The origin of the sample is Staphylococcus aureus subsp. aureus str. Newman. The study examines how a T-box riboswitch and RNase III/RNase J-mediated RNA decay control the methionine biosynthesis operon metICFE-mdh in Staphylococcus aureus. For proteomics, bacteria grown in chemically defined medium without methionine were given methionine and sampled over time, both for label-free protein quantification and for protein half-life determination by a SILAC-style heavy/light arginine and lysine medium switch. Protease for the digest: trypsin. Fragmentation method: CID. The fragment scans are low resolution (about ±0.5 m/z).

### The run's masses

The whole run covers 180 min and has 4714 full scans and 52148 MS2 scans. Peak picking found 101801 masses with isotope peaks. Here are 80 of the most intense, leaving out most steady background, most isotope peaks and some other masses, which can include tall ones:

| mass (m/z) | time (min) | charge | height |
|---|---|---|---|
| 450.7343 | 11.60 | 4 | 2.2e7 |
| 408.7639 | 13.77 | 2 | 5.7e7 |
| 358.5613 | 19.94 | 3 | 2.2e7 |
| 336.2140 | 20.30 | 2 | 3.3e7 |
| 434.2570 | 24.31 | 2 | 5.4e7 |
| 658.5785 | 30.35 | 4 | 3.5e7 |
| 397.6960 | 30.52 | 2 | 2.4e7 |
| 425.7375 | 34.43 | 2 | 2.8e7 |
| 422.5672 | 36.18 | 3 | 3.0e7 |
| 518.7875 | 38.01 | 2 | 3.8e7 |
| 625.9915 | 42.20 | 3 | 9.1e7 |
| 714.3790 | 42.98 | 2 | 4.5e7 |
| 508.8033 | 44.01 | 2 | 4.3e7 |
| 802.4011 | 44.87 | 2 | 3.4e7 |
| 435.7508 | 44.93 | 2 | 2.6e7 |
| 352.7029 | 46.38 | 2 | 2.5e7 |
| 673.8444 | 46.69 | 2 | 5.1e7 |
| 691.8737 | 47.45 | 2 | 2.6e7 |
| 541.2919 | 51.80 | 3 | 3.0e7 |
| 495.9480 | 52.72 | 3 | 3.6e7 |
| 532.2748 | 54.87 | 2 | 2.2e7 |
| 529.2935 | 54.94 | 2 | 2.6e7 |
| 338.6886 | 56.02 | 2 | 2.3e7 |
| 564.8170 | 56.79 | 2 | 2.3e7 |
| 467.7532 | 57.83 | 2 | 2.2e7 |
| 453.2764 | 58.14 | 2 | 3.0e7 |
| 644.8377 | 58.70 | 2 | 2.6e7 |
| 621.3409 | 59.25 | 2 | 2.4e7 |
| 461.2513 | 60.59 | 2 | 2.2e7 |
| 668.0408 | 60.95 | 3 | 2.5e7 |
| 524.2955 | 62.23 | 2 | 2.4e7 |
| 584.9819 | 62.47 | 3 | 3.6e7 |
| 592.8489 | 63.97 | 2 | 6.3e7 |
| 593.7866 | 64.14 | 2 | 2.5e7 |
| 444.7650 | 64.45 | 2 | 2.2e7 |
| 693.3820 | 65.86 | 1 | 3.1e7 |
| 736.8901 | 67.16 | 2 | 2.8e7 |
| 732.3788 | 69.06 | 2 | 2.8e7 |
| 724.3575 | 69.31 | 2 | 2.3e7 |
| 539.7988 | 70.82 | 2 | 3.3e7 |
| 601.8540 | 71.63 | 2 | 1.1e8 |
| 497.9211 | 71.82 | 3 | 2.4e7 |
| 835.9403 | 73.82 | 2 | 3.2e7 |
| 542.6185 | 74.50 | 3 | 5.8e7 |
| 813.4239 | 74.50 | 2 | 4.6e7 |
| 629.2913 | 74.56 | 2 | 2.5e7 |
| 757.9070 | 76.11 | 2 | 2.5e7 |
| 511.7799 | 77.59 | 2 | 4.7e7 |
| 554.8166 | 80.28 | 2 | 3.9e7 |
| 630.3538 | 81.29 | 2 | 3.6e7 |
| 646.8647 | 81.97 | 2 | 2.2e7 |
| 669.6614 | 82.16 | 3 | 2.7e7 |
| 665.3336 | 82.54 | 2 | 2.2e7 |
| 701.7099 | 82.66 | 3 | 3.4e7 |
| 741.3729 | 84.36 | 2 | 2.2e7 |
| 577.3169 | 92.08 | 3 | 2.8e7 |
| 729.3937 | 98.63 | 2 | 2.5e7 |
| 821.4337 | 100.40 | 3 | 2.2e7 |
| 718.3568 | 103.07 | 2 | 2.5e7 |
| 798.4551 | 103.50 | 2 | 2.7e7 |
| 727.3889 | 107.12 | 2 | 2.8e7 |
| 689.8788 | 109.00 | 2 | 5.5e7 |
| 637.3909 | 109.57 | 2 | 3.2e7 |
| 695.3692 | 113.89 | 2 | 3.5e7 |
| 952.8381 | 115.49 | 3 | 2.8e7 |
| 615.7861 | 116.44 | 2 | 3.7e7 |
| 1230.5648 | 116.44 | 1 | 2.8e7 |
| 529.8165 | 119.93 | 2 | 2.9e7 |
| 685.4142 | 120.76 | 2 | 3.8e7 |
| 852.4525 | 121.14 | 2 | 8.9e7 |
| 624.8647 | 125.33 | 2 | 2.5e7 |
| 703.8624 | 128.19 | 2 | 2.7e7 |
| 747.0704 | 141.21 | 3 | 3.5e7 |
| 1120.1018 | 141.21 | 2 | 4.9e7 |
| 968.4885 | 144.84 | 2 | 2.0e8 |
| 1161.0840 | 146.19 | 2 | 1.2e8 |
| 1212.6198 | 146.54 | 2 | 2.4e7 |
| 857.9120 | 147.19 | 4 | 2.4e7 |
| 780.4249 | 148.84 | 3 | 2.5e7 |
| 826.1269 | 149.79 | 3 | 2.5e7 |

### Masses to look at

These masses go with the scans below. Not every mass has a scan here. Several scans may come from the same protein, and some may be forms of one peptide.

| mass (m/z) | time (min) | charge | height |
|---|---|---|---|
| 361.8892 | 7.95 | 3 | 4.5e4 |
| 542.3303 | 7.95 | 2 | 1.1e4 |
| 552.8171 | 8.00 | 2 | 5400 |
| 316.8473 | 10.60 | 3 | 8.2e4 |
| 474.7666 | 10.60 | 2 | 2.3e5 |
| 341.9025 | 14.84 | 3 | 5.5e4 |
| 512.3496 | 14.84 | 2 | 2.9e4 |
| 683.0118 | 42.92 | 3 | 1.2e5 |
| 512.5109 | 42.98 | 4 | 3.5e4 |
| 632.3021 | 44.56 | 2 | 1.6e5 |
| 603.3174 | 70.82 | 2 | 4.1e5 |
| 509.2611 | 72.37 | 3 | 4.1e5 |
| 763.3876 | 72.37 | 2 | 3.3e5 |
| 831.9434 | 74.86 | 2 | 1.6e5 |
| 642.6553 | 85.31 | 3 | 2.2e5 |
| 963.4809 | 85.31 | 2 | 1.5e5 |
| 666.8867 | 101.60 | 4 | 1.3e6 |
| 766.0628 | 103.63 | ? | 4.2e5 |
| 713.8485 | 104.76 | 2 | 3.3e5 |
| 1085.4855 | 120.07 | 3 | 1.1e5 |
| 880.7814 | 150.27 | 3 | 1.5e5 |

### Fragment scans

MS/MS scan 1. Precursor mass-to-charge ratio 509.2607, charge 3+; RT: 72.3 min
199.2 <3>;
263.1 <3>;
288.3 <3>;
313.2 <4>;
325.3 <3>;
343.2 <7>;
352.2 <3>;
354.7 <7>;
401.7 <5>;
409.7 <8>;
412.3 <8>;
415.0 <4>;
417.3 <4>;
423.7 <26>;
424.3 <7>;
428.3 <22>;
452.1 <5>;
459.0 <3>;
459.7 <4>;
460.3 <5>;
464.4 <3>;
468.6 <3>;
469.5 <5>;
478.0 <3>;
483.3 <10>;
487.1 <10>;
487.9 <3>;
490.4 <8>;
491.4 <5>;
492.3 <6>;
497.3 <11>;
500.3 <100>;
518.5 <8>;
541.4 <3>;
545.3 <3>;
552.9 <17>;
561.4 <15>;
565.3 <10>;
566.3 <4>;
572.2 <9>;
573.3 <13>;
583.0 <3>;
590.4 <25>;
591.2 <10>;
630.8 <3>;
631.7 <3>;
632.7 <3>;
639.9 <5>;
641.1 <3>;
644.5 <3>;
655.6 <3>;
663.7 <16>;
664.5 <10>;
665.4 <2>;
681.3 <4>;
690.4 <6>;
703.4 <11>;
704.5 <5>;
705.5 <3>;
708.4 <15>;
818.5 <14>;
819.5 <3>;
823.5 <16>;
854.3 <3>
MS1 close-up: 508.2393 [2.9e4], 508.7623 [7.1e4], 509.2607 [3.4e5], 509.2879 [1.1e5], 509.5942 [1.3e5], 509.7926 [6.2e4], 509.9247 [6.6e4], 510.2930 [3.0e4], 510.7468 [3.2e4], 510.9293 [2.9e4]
Peak annotations: 490.4 y4, 561.4 y5 +A, 708.4 y6 +F, 823.5 y7 +D, 412.3 y7^2, 590.4 b5, 703.4 b6 +L, 352.2 b6^2, 818.5 b7 +D, 409.7 b7^2, 483.3 b8^2 +F, 639.9 b11^2 +AEI, 572.2 b5-H2O, 573.3 b5-NH3, 591.2 b5 M+1, 704.5 b6 M+1, 819.5 b7 M+1
Assignment: RNMTSLDFAEITK, 99%
From: Large ribosomal subunit protein uL2 (rplB, A6QJ89)

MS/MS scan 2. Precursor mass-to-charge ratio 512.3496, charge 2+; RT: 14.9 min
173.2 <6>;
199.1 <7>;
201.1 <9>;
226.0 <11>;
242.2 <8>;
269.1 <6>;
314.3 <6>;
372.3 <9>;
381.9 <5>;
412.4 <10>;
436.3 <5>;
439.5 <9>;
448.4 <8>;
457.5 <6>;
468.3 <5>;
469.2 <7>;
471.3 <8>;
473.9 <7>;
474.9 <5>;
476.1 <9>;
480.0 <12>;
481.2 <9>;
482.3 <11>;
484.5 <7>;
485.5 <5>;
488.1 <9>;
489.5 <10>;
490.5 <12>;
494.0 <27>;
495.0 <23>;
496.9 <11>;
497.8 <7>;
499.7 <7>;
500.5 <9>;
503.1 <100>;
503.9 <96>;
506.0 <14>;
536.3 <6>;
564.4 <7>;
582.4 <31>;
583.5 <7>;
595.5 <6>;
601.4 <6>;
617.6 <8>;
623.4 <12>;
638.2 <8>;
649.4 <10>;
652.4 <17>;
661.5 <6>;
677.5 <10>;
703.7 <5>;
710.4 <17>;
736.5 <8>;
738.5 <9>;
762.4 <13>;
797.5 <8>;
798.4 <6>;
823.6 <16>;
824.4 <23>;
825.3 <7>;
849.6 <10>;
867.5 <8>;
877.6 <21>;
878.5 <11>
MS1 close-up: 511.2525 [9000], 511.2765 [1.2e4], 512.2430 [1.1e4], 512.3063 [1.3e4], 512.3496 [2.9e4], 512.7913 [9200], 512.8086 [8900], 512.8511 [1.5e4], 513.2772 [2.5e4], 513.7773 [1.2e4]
Peak annotations: 372.3 y3 +PKK, 582.4 y5 +PL, 710.4 y6 +K, 823.6 y7 +L, 412.4 y7^2, 201.1 b2 +SL, 314.3 b3 +L, 652.4 b6 +KPL, 877.6 b8 +PK, 439.5 b8^2, 468.3 y4-NH3, 173.2 a2, 849.6 a8, 503.1 parent-H2O^2, 583.5 y5 M+1, 878.5 b8 M+1
Assignment: SLLKPLPKK, 99%
From: Large ribosomal subunit protein uL2 (rplB, A6QJ89)

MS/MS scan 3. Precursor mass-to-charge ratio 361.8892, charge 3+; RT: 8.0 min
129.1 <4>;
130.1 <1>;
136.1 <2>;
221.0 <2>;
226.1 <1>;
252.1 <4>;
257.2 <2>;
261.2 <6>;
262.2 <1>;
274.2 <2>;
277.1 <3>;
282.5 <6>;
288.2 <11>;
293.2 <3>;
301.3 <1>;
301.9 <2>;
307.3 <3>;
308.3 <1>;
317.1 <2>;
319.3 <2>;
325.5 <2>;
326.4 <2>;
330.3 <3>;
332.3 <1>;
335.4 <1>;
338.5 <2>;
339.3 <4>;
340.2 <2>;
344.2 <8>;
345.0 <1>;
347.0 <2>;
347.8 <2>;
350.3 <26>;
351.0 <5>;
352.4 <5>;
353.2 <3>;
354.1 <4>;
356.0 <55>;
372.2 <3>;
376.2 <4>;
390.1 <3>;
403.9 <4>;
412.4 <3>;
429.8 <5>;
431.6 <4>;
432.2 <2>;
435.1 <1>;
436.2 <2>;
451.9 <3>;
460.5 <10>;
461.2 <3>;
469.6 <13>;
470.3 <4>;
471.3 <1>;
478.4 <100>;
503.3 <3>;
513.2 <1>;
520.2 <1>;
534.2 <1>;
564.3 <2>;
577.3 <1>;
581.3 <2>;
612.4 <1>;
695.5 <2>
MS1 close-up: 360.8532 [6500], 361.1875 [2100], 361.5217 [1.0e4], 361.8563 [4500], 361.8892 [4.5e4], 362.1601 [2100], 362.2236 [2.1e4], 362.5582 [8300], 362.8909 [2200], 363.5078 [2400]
Peak annotations: 261.2 y2 +NK, 390.1 y3 +E, 503.3 y4 +L, 429.8 y7^2 +LNK, 478.4 y8^2 +P, 339.3 b3 +KPL, 347.8 b6^2 +NKL, 412.4 b7^2 +E, 372.2 y3-H2O, 460.5 b8-H2O^2, 469.6 b8^2 or y8-H2O^2, 356.0 parent-H2O^3
Assignment: KPLNKLENK, 99%
From: Probable ergothioneine transporter EgtUBC (NWMN_0691, A0A0H3KF25)

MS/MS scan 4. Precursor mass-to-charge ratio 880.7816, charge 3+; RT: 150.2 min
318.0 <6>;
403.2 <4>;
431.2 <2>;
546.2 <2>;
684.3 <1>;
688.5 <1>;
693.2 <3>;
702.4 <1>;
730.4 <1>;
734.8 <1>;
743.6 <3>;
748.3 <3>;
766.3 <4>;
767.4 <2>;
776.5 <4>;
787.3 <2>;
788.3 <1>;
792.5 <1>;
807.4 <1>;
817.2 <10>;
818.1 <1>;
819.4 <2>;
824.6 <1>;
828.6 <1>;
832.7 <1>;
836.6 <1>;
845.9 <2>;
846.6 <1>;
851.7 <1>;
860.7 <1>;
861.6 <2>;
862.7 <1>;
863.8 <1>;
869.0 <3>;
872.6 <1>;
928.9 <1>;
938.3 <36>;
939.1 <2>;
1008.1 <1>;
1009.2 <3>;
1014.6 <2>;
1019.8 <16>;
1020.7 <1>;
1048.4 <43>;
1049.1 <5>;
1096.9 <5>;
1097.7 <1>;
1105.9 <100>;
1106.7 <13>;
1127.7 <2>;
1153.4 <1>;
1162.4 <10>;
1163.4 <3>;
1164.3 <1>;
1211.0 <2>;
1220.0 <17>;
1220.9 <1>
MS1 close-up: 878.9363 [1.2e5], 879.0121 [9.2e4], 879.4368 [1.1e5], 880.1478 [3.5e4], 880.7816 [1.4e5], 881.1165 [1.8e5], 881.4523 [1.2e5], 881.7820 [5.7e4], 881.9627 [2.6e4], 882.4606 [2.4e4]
Peak annotations: 1014.6 y9, 743.6 y14^2, 817.2 y15^2 +F, 938.3 y17^2 +LE, 1019.8 y18^2 +Y, 1048.4 y19^2 +G, 1105.9 y20^2 +D, 1162.4 y21^2 +I, 1220.0 y22^2 +D, 318.0 b3 +SDD, 546.2 b5 +ID, 766.3 b7 +GY, 403.2 a4, 767.4 b7 M+1
Assignment: SDDIDGYLEFTGTVLGELTKEPLK, 99%
From: Probable ergothioneine transporter EgtUBC (NWMN_0691, A0A0H3KF25)

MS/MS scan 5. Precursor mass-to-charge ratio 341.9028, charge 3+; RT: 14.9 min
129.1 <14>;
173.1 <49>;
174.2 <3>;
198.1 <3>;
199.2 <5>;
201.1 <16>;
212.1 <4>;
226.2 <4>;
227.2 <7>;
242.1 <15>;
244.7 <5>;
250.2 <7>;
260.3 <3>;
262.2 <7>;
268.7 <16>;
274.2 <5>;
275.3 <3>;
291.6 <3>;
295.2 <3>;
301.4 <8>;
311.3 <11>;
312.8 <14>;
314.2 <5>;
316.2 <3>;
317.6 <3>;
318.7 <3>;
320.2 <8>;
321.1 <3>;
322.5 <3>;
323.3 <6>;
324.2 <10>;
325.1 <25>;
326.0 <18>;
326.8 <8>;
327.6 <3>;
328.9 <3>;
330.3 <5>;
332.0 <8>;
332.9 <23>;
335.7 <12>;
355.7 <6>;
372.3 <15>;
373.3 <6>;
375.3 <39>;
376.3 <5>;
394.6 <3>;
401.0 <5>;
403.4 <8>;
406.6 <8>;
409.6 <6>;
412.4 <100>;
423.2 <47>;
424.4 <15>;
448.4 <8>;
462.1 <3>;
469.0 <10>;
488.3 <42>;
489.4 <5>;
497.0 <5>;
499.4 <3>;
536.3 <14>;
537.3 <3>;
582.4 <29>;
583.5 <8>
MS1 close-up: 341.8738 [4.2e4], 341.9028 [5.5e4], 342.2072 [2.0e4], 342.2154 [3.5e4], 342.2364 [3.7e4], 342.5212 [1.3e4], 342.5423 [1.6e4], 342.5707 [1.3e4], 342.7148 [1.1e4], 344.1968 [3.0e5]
The same neutral mass as scan 2, in a different charge state and at about the same time. Recurring here: that scan's b2, b3, y3, y5 and y7^2.
Peak annotations: 372.3 y3 +PKK, 582.4 y5 +PL, 412.4 y7^2 +LK, 469.0 y8^2 +L, 201.1 b2 +SL, 314.2 b3 +L, 326.8 b6^2 +KPL, 375.3 b7^2 +P, 129.1 y1-H2O, 173.1 a2, 583.5 y5 M+1
Assignment: SLLKPLPKK, 99%
From: Large ribosomal subunit protein uL2 (rplB, A6QJ89)

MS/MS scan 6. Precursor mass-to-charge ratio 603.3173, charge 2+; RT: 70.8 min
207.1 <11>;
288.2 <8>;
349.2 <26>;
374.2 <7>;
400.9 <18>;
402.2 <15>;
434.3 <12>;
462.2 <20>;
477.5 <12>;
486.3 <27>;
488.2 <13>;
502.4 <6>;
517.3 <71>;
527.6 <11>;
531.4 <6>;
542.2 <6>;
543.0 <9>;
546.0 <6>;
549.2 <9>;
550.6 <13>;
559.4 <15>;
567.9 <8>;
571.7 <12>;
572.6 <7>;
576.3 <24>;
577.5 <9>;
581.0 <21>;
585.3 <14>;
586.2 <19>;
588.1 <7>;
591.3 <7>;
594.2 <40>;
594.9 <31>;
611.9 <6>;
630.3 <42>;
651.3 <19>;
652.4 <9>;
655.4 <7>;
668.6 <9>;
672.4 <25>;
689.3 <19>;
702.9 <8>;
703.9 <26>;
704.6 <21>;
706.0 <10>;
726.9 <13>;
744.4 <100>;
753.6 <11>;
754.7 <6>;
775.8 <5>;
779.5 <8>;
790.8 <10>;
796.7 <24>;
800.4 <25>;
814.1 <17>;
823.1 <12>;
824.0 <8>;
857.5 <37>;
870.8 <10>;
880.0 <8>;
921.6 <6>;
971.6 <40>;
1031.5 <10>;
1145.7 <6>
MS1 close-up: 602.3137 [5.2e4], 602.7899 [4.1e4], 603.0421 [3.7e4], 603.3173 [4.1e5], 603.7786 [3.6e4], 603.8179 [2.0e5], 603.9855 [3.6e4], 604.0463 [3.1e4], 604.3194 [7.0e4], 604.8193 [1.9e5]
Peak annotations: 288.2 y2 +IR, 402.2 y3 +N, 517.3 y4 +D, 630.3 y5 +L, 744.4 y6 +N, 857.5 y7 +L, 971.6 y8 +N, 486.3 y8^2, 567.9 y9^2 +Y, 349.2 b3 +AYN, 462.2 b4 +L, 576.3 b5 +N, 689.3 b6 +L, 1031.5 b9 +DNI, 672.4 b6-NH3, 207.1 a2, 434.3 a4, 594.2 parent-H2O^2
Assignment: AYNLNLDNIR, 99%
From: Probable ergothioneine transporter EgtUBC (NWMN_0691, A0A0H3KF25)

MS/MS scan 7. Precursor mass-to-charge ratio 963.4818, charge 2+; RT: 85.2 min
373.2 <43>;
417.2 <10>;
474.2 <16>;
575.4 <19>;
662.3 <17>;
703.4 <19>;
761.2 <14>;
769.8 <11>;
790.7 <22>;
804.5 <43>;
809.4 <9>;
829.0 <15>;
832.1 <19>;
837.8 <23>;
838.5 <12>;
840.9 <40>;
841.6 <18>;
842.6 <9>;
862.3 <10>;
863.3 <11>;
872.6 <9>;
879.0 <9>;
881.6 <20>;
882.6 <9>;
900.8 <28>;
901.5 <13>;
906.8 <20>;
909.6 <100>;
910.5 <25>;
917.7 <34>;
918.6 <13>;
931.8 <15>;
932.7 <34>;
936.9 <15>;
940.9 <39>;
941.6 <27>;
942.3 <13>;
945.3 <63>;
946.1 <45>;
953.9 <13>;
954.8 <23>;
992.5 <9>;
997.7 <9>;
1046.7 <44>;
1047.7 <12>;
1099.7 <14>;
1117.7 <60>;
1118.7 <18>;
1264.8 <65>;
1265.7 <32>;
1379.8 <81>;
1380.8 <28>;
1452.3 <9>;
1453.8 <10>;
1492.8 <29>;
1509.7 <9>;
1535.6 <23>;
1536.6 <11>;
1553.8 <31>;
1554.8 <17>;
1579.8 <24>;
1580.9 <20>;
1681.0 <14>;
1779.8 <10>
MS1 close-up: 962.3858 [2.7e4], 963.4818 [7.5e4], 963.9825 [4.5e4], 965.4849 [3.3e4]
Peak annotations: 373.2 y3 +PEK, 474.2 y4 +T, 575.4 y5 +T, 703.4 y6 +K, 804.5 y7 +T, 917.7 y8 +I, 1046.7 y9 +E, 1117.7 y10 +A, 1264.8 y11 +F, 1379.8 y12 +D, 1492.8 y13 +L, 1579.8 y14 +S, 790.7 y14^2, 1681.0 y15 +T, 840.9 y15^2, 662.3 b6, 809.4 b7 +F, 1553.8 b14, 1779.8 b16 +PE, 1099.7 y10-H2O, 832.1 y15-H2O^2, 417.2 b4-NH3, 992.5 b9-NH3, 954.8 parent-H2O^2, 918.6 y8 M+1, 1047.7 y9 M+1, 1118.7 y10 M+1, 1265.7 y11 M+1, 1380.8 y12 M+1, 1554.8 b14 M+1, 1580.9 y14 M+1
Assignment: NMTSLDFAEITKTTPEK, 99%
From: Large ribosomal subunit protein uL2 (rplB, A6QJ89)

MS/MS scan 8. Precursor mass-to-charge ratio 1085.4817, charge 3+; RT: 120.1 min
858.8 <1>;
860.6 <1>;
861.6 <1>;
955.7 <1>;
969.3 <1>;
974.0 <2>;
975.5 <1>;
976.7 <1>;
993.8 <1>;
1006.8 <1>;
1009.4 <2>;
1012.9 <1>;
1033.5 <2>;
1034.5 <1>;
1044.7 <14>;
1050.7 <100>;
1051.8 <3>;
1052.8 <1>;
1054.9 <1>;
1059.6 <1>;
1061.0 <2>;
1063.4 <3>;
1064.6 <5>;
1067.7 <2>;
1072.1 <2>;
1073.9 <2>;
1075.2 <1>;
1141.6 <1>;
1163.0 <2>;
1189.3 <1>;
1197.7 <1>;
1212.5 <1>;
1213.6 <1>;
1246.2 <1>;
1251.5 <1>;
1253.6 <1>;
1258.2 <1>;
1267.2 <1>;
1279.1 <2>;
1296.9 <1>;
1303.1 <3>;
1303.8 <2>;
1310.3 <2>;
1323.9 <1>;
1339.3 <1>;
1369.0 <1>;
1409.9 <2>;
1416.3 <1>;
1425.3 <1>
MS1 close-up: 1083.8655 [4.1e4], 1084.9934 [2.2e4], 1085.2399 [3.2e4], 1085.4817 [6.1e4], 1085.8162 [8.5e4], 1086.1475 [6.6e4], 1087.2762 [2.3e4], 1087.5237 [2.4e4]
Peak annotations: no ion series assigned
Assignment: unidentified

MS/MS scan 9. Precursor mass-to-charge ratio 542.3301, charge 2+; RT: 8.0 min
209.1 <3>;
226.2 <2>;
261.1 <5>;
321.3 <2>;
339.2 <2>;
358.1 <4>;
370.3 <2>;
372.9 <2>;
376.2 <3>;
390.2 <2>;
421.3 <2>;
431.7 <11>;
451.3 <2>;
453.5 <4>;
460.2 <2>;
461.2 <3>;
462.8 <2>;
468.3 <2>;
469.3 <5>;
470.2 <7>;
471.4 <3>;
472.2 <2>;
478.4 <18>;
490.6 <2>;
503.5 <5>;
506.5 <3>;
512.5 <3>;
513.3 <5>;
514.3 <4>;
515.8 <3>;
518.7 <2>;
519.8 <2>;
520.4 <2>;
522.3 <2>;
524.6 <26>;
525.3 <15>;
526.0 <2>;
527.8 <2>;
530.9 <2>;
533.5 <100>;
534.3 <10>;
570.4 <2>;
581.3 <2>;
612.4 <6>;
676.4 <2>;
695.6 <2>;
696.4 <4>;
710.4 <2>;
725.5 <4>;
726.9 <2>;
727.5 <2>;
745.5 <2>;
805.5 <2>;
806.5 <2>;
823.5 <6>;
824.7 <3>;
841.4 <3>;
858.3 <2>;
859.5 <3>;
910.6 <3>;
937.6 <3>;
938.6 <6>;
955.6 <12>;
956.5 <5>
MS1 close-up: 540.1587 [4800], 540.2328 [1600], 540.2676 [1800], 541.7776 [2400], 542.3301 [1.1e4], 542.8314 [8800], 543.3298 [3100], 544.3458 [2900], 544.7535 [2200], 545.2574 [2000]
Same neutral mass as scan 3, at another charge and at about the same time. Shared peaks include scan 3's b3, y2, y4 and y8^2.
Peak annotations: 261.1 y2 +NK, 503.5 y4 +LE, 745.5 y6 +NK, 955.6 y8 +PL, 478.4 y8^2, 339.2 b3 +KPL, 453.5 b4 +N, 823.5 b7 +KLE, 727.5 y6-H2O, 841.4 y7-NH3, 938.6 y8-NH3, 209.1 b2-NH3, 806.5 b7-NH3, 533.5 parent-H2O^2, 824.7 b7 M+1, 956.5 y8 M+1
Assignment: KPLNKLENK, 99%
From: Probable ergothioneine transporter EgtUBC (NWMN_0691, A0A0H3KF25)

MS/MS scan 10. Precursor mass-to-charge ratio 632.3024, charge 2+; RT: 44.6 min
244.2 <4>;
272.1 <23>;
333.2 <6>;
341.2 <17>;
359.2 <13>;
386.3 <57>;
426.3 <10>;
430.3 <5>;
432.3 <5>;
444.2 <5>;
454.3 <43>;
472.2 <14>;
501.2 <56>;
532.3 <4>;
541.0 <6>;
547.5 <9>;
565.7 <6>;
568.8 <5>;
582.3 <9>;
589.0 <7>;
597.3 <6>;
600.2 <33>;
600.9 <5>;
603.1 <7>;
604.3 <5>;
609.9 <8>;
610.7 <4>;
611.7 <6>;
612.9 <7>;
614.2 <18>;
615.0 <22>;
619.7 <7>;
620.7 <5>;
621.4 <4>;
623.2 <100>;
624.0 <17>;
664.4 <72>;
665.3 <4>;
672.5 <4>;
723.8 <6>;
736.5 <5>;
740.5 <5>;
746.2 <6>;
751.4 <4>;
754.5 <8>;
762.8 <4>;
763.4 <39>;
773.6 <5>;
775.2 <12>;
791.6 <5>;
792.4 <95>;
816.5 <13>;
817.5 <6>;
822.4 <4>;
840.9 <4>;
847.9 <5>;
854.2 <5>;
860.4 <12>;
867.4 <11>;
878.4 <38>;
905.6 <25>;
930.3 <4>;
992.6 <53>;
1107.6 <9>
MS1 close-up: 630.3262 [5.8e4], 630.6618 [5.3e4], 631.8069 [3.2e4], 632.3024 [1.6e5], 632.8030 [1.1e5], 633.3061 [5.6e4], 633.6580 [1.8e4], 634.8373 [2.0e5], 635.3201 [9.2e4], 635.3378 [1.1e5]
Peak annotations: 386.3 y3 +PNR, 501.2 y4 +D, 664.4 y5 +Y, 792.4 y6 +Q, 905.6 y7 +I, 992.6 y8 +S, 1107.6 y9 +D, 272.1 b2 +(+57.02)-VD, 359.2 b3 +S, 472.2 b4 +I, 600.2 b5 +Q, 763.4 b6 +Y, 878.4 b7 +D, 341.2 b3-H2O, 454.3 b4-H2O, 582.3 b5-H2O, 860.4 b7-H2O, 244.2 a2, 623.2 parent-H2O^2, 665.3 y5 M+1
Assignment: (+57.02)-VDSIQYDPNR, 90%
From: Large ribosomal subunit protein uL2 (rplB, A6QJ89)

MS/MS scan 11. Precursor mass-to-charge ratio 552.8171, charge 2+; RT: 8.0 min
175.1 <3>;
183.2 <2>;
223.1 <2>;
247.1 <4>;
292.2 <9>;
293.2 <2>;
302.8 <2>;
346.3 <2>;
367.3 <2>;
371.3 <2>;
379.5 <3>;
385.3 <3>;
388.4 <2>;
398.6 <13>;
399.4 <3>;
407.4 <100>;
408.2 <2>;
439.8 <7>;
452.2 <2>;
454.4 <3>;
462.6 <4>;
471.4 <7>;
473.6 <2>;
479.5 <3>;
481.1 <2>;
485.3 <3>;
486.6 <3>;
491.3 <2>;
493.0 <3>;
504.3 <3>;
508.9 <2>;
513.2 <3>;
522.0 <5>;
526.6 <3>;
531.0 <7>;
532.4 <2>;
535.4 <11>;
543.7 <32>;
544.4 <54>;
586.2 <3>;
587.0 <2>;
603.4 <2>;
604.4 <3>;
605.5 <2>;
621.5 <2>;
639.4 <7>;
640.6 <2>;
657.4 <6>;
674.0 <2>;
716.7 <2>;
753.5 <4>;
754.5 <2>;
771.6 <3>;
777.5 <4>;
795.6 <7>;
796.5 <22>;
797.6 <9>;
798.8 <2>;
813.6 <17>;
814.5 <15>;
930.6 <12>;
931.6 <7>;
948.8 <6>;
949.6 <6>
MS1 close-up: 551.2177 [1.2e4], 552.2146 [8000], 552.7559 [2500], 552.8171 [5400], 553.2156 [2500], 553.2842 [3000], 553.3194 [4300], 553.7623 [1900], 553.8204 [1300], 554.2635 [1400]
Peak annotations: 175.1 y1 +R, 813.6 y7, 407.4 y7^2, 292.2 b2 +YK, 930.6 b8, 795.6 y7-H2O, 796.5 y7-NH3, 398.6 y7-H2O^2, 543.7 parent-H2O^2, 797.6 y7-NH3 M+1, 931.6 b8 M+1
Assignment: YKPITNGRR, 98%
From: Large ribosomal subunit protein uL2 (rplB, A6QJ89)

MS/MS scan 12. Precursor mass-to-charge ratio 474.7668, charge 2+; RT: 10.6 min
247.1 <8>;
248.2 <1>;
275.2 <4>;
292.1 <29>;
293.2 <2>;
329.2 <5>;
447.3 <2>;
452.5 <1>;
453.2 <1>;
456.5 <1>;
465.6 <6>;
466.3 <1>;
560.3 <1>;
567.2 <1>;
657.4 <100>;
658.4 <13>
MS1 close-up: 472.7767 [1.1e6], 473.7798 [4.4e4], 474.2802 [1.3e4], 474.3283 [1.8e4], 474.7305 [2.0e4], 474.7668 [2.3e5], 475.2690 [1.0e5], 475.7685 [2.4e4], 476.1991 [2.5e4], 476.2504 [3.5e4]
Peak annotations: 657.4 y6, 292.1 b2 +YK, 275.2 b2-NH3, 658.4 y6 M+1
Assignment: YKPITNGR, 90%
From: Large ribosomal subunit protein uL2 (rplB, A6QJ89)

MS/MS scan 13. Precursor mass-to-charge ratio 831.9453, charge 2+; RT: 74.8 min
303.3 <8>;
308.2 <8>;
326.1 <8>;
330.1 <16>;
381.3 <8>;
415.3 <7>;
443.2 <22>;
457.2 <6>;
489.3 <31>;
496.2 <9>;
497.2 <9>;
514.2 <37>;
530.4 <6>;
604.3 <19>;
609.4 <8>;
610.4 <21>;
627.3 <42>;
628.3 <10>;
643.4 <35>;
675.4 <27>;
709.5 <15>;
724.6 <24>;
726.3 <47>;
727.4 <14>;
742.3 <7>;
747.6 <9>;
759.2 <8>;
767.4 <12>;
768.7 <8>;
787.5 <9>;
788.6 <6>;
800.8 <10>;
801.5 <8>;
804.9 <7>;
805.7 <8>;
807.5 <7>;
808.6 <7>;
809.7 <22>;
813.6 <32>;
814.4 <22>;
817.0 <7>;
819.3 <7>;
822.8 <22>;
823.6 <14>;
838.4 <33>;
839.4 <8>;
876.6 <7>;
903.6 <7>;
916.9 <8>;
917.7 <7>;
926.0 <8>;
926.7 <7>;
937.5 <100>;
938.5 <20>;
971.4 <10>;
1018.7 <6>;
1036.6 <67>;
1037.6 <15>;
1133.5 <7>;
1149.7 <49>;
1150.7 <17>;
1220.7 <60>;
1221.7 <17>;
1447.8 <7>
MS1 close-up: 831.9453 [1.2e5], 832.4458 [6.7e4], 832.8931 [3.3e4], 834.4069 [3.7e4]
Peak annotations: 303.3 y2 +KR, 489.3 y4 +GE, 604.3 y5 +D, 675.4 y6 +A, 838.4 y7 +Y, 937.5 y8 +V, 1036.6 y9 +V, 1149.7 y10 +L, 1220.7 y11 +A, 1447.8 y13 +NI, 724.6 y13^2, 330.1 b3 +(+57.02)-SAN, 443.2 b4 +I, 514.2 b5 +A, 627.3 b6 +L, 726.3 b7 +V, 496.2 b5-H2O, 497.2 b5-NH3, 609.4 b6-H2O, 610.4 b6-NH3, 709.5 b7-NH3, 807.5 b8-H2O, 971.4 b9-NH3, 822.8 parent-H2O^2, 628.3 b6 M+1, 727.4 b7 M+1, 839.4 y7 M+1, 938.5 y8 M+1, 1037.6 y9 M+1, 1150.7 y10 M+1, 1221.7 y11 M+1
Assignment: (+57.02)-SANIALVVYADGEKR, 55% or another sequence or form, 45%
From: Large ribosomal subunit protein uL2 (rplB, A6QJ89), if the peptide is right

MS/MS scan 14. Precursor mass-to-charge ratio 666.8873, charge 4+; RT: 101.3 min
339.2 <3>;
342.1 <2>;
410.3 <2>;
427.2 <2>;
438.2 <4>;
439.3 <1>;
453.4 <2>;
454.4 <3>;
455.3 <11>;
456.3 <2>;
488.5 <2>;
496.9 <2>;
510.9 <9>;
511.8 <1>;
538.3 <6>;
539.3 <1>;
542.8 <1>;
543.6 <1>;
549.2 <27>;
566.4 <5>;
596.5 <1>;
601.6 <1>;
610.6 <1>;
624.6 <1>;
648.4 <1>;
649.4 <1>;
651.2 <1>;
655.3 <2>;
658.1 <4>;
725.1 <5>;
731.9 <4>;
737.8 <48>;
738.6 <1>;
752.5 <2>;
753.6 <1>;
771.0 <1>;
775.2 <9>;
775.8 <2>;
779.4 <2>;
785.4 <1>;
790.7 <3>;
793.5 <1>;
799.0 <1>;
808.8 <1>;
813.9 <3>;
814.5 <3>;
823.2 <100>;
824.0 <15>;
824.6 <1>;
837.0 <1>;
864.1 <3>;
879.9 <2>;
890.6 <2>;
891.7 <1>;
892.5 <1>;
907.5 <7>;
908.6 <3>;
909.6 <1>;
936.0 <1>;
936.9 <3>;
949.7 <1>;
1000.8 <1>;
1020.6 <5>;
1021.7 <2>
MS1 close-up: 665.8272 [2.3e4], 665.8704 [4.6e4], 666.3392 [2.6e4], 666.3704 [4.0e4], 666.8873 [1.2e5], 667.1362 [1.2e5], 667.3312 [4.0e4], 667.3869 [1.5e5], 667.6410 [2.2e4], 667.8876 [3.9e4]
Peak annotations: 725.1 y13^2, 823.2 y15^2 +PV, 549.2 y15^3, 936.9 y17^2 +NI, 342.1 b4, 455.3 b5 +L, 907.5 b9, 1020.6 b10 +I, 438.2 b5-NH3, 890.6 b9-NH3, 510.9 b10^2 or y14-H2O^3, 737.8 b15^2 or y20^3, 439.3 b5-NH3 M+1, 456.3 b5 M+1, 891.7 b9-NH3 M+1, 908.6 b9 M+1, 1021.7 b10 M+1
Assignment: VGNALPLQNIPVGTVVH(+57.02)NIELKPGK, 20% or VGNALPLQNIPVGTVVHNIELK(+57.02)PGK, 10% or VGNALPLQNIPVGTVVHNIE(+57.02)LKPGK, 5% or another sequence or form, 65%
The fragments leave the site open.
From: Large ribosomal subunit protein uL2 (rplB, A6QJ89), if the peptide is right

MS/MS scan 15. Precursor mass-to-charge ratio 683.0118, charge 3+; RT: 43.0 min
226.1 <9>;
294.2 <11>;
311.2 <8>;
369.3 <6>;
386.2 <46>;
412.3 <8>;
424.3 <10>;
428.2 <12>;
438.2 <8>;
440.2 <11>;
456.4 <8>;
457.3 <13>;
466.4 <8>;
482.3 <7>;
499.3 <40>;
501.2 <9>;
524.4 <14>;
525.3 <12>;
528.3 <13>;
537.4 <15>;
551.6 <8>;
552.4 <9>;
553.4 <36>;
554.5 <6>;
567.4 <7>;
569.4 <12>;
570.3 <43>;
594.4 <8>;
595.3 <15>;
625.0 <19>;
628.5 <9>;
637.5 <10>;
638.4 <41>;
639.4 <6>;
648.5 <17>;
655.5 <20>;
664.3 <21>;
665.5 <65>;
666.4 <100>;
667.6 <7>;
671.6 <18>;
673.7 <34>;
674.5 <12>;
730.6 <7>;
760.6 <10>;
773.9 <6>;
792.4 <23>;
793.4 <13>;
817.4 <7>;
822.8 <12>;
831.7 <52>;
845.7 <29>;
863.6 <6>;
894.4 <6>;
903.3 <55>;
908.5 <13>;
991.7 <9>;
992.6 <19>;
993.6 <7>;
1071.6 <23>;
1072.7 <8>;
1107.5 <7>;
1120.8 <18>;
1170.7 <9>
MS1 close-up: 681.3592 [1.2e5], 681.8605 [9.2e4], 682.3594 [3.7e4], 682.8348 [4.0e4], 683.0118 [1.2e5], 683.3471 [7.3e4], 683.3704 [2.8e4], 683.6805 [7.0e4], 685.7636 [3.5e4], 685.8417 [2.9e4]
Relative to scan 10, the neutral mass is about 783.42 Da heavier. Recurring here: scan 10's y3, y4, y5, y6, y8 and y9.
Peak annotations: 386.2 y3 +PNR, 501.2 y4 +D, 664.3 y5 +Y, 792.4 y6 +Q, 992.6 y8 +SI, 1107.5 y9 +D, 760.6 y13^2, 845.7 y15^2 +GI, 903.3 y16^2 +D, 628.5 b12^2, 773.9 b14^2 +QY, 831.7 b15^2 +D, 369.3 y3-NH3, 226.1 b2-NH3, 528.3 b5 or b10^2, 793.4 y6 M+1, 993.6 y8 M+1
Assignment: NKDGINAKVDSIQYDPNR, 99%
From: Large ribosomal subunit protein uL2 (rplB, A6QJ89)

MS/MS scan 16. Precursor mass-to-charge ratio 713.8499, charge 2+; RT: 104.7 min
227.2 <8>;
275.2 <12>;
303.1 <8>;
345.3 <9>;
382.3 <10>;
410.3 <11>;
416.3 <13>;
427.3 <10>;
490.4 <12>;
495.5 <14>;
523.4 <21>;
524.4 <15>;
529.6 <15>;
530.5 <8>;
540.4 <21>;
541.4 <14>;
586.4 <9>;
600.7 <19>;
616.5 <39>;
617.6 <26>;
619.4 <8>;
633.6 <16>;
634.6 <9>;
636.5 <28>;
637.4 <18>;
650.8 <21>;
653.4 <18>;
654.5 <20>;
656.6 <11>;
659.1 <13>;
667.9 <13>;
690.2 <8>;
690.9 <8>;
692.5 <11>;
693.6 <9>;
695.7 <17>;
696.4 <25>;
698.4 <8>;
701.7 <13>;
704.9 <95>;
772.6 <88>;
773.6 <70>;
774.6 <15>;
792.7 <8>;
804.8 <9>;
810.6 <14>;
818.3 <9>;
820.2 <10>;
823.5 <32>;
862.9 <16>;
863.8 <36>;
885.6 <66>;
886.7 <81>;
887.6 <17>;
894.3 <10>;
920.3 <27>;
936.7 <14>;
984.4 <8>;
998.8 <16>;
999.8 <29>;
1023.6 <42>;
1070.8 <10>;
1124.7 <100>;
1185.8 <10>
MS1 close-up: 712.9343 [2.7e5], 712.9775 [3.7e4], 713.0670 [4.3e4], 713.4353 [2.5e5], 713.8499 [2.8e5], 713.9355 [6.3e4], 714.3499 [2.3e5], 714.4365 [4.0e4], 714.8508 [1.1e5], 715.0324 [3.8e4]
Peak annotations: 490.4 y4, 823.5 y7 +DFA, 936.7 y8 +L, 1023.6 y9 +S, 1124.7 y10 +T, 303.1 b2 +NM(+57.02), 586.4 b5-H2O, 275.2 a2, 704.9 parent-H2O^2
Assignment: NM(+57.02)TSLDFAEITK, 25% or (+57.02)-NMTSLDFAEITK, 10% or another sequence or form, 65%
The fragments leave the site open.
From: Large ribosomal subunit protein uL2 (rplB, A6QJ89), if the peptide is right

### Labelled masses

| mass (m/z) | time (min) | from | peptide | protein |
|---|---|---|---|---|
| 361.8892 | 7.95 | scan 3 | KPLNKLENK | Probable ergothioneine transporter EgtUBC (A0A0H3KF25) |
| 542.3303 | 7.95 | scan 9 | KPLNKLENK | Probable ergothioneine transporter EgtUBC (A0A0H3KF25) |
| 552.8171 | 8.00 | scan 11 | YKPITNGRR | rplB |
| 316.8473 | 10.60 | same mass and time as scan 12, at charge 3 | YKPITNGR | rplB |
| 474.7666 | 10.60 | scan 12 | YKPITNGR | rplB |
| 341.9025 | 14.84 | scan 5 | SLLKPLPKK | rplB |
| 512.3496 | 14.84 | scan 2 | SLLKPLPKK | rplB |
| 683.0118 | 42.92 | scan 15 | NKDGINAKVDSIQYDPNR | rplB |
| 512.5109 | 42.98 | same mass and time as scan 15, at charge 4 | NKDGINAKVDSIQYDPNR | rplB |
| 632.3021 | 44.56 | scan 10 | (+57.02)-VDSIQYDPNR | rplB |
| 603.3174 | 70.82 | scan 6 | AYNLNLDNIR | Probable ergothioneine transporter EgtUBC (A0A0H3KF25) |
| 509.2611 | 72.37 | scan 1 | RNMTSLDFAEITK | rplB |
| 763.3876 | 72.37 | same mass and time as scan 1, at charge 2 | RNMTSLDFAEITK | rplB |
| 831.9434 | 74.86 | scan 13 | (+57.02)-SANIALVVYADGEKR (uncertain) | rplB, if the peptide is right |
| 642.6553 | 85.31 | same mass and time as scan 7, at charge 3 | NMTSLDFAEITKTTPEK | rplB |
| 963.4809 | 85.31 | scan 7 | NMTSLDFAEITKTTPEK | rplB |
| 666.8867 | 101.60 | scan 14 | VGNALPLQNIPVGTVVH(+57.02)NIELKPGK (only a guess) | rplB, if the peptide is right |
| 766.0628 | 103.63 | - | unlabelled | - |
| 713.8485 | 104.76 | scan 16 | NM(+57.02)TSLDFAEITK (only a guess) | rplB, if the peptide is right |
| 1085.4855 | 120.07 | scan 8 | unlabelled | - |
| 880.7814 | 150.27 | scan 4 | SDDIDGYLEFTGTVLGELTKEPLK | Probable ergothioneine transporter EgtUBC (A0A0H3KF25) |

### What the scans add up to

- Scans 1, 2, 5, 7, 10, 11, 12 and 15: 7 peptides of Large ribosomal subunit protein uL2 (rplB, A6QJ89). These scans cover residues 6-40 and 70-87 of its 277 residues. Scans 13, 14 and 16 may belong here too.
- Scans 3, 4, 6 and 9: 3 peptides of Probable ergothioneine transporter EgtUBC (NWMN_0691, A0A0H3KF25). These scans cover residues 283-306, 387-396 and 461-469 of its 504 residues.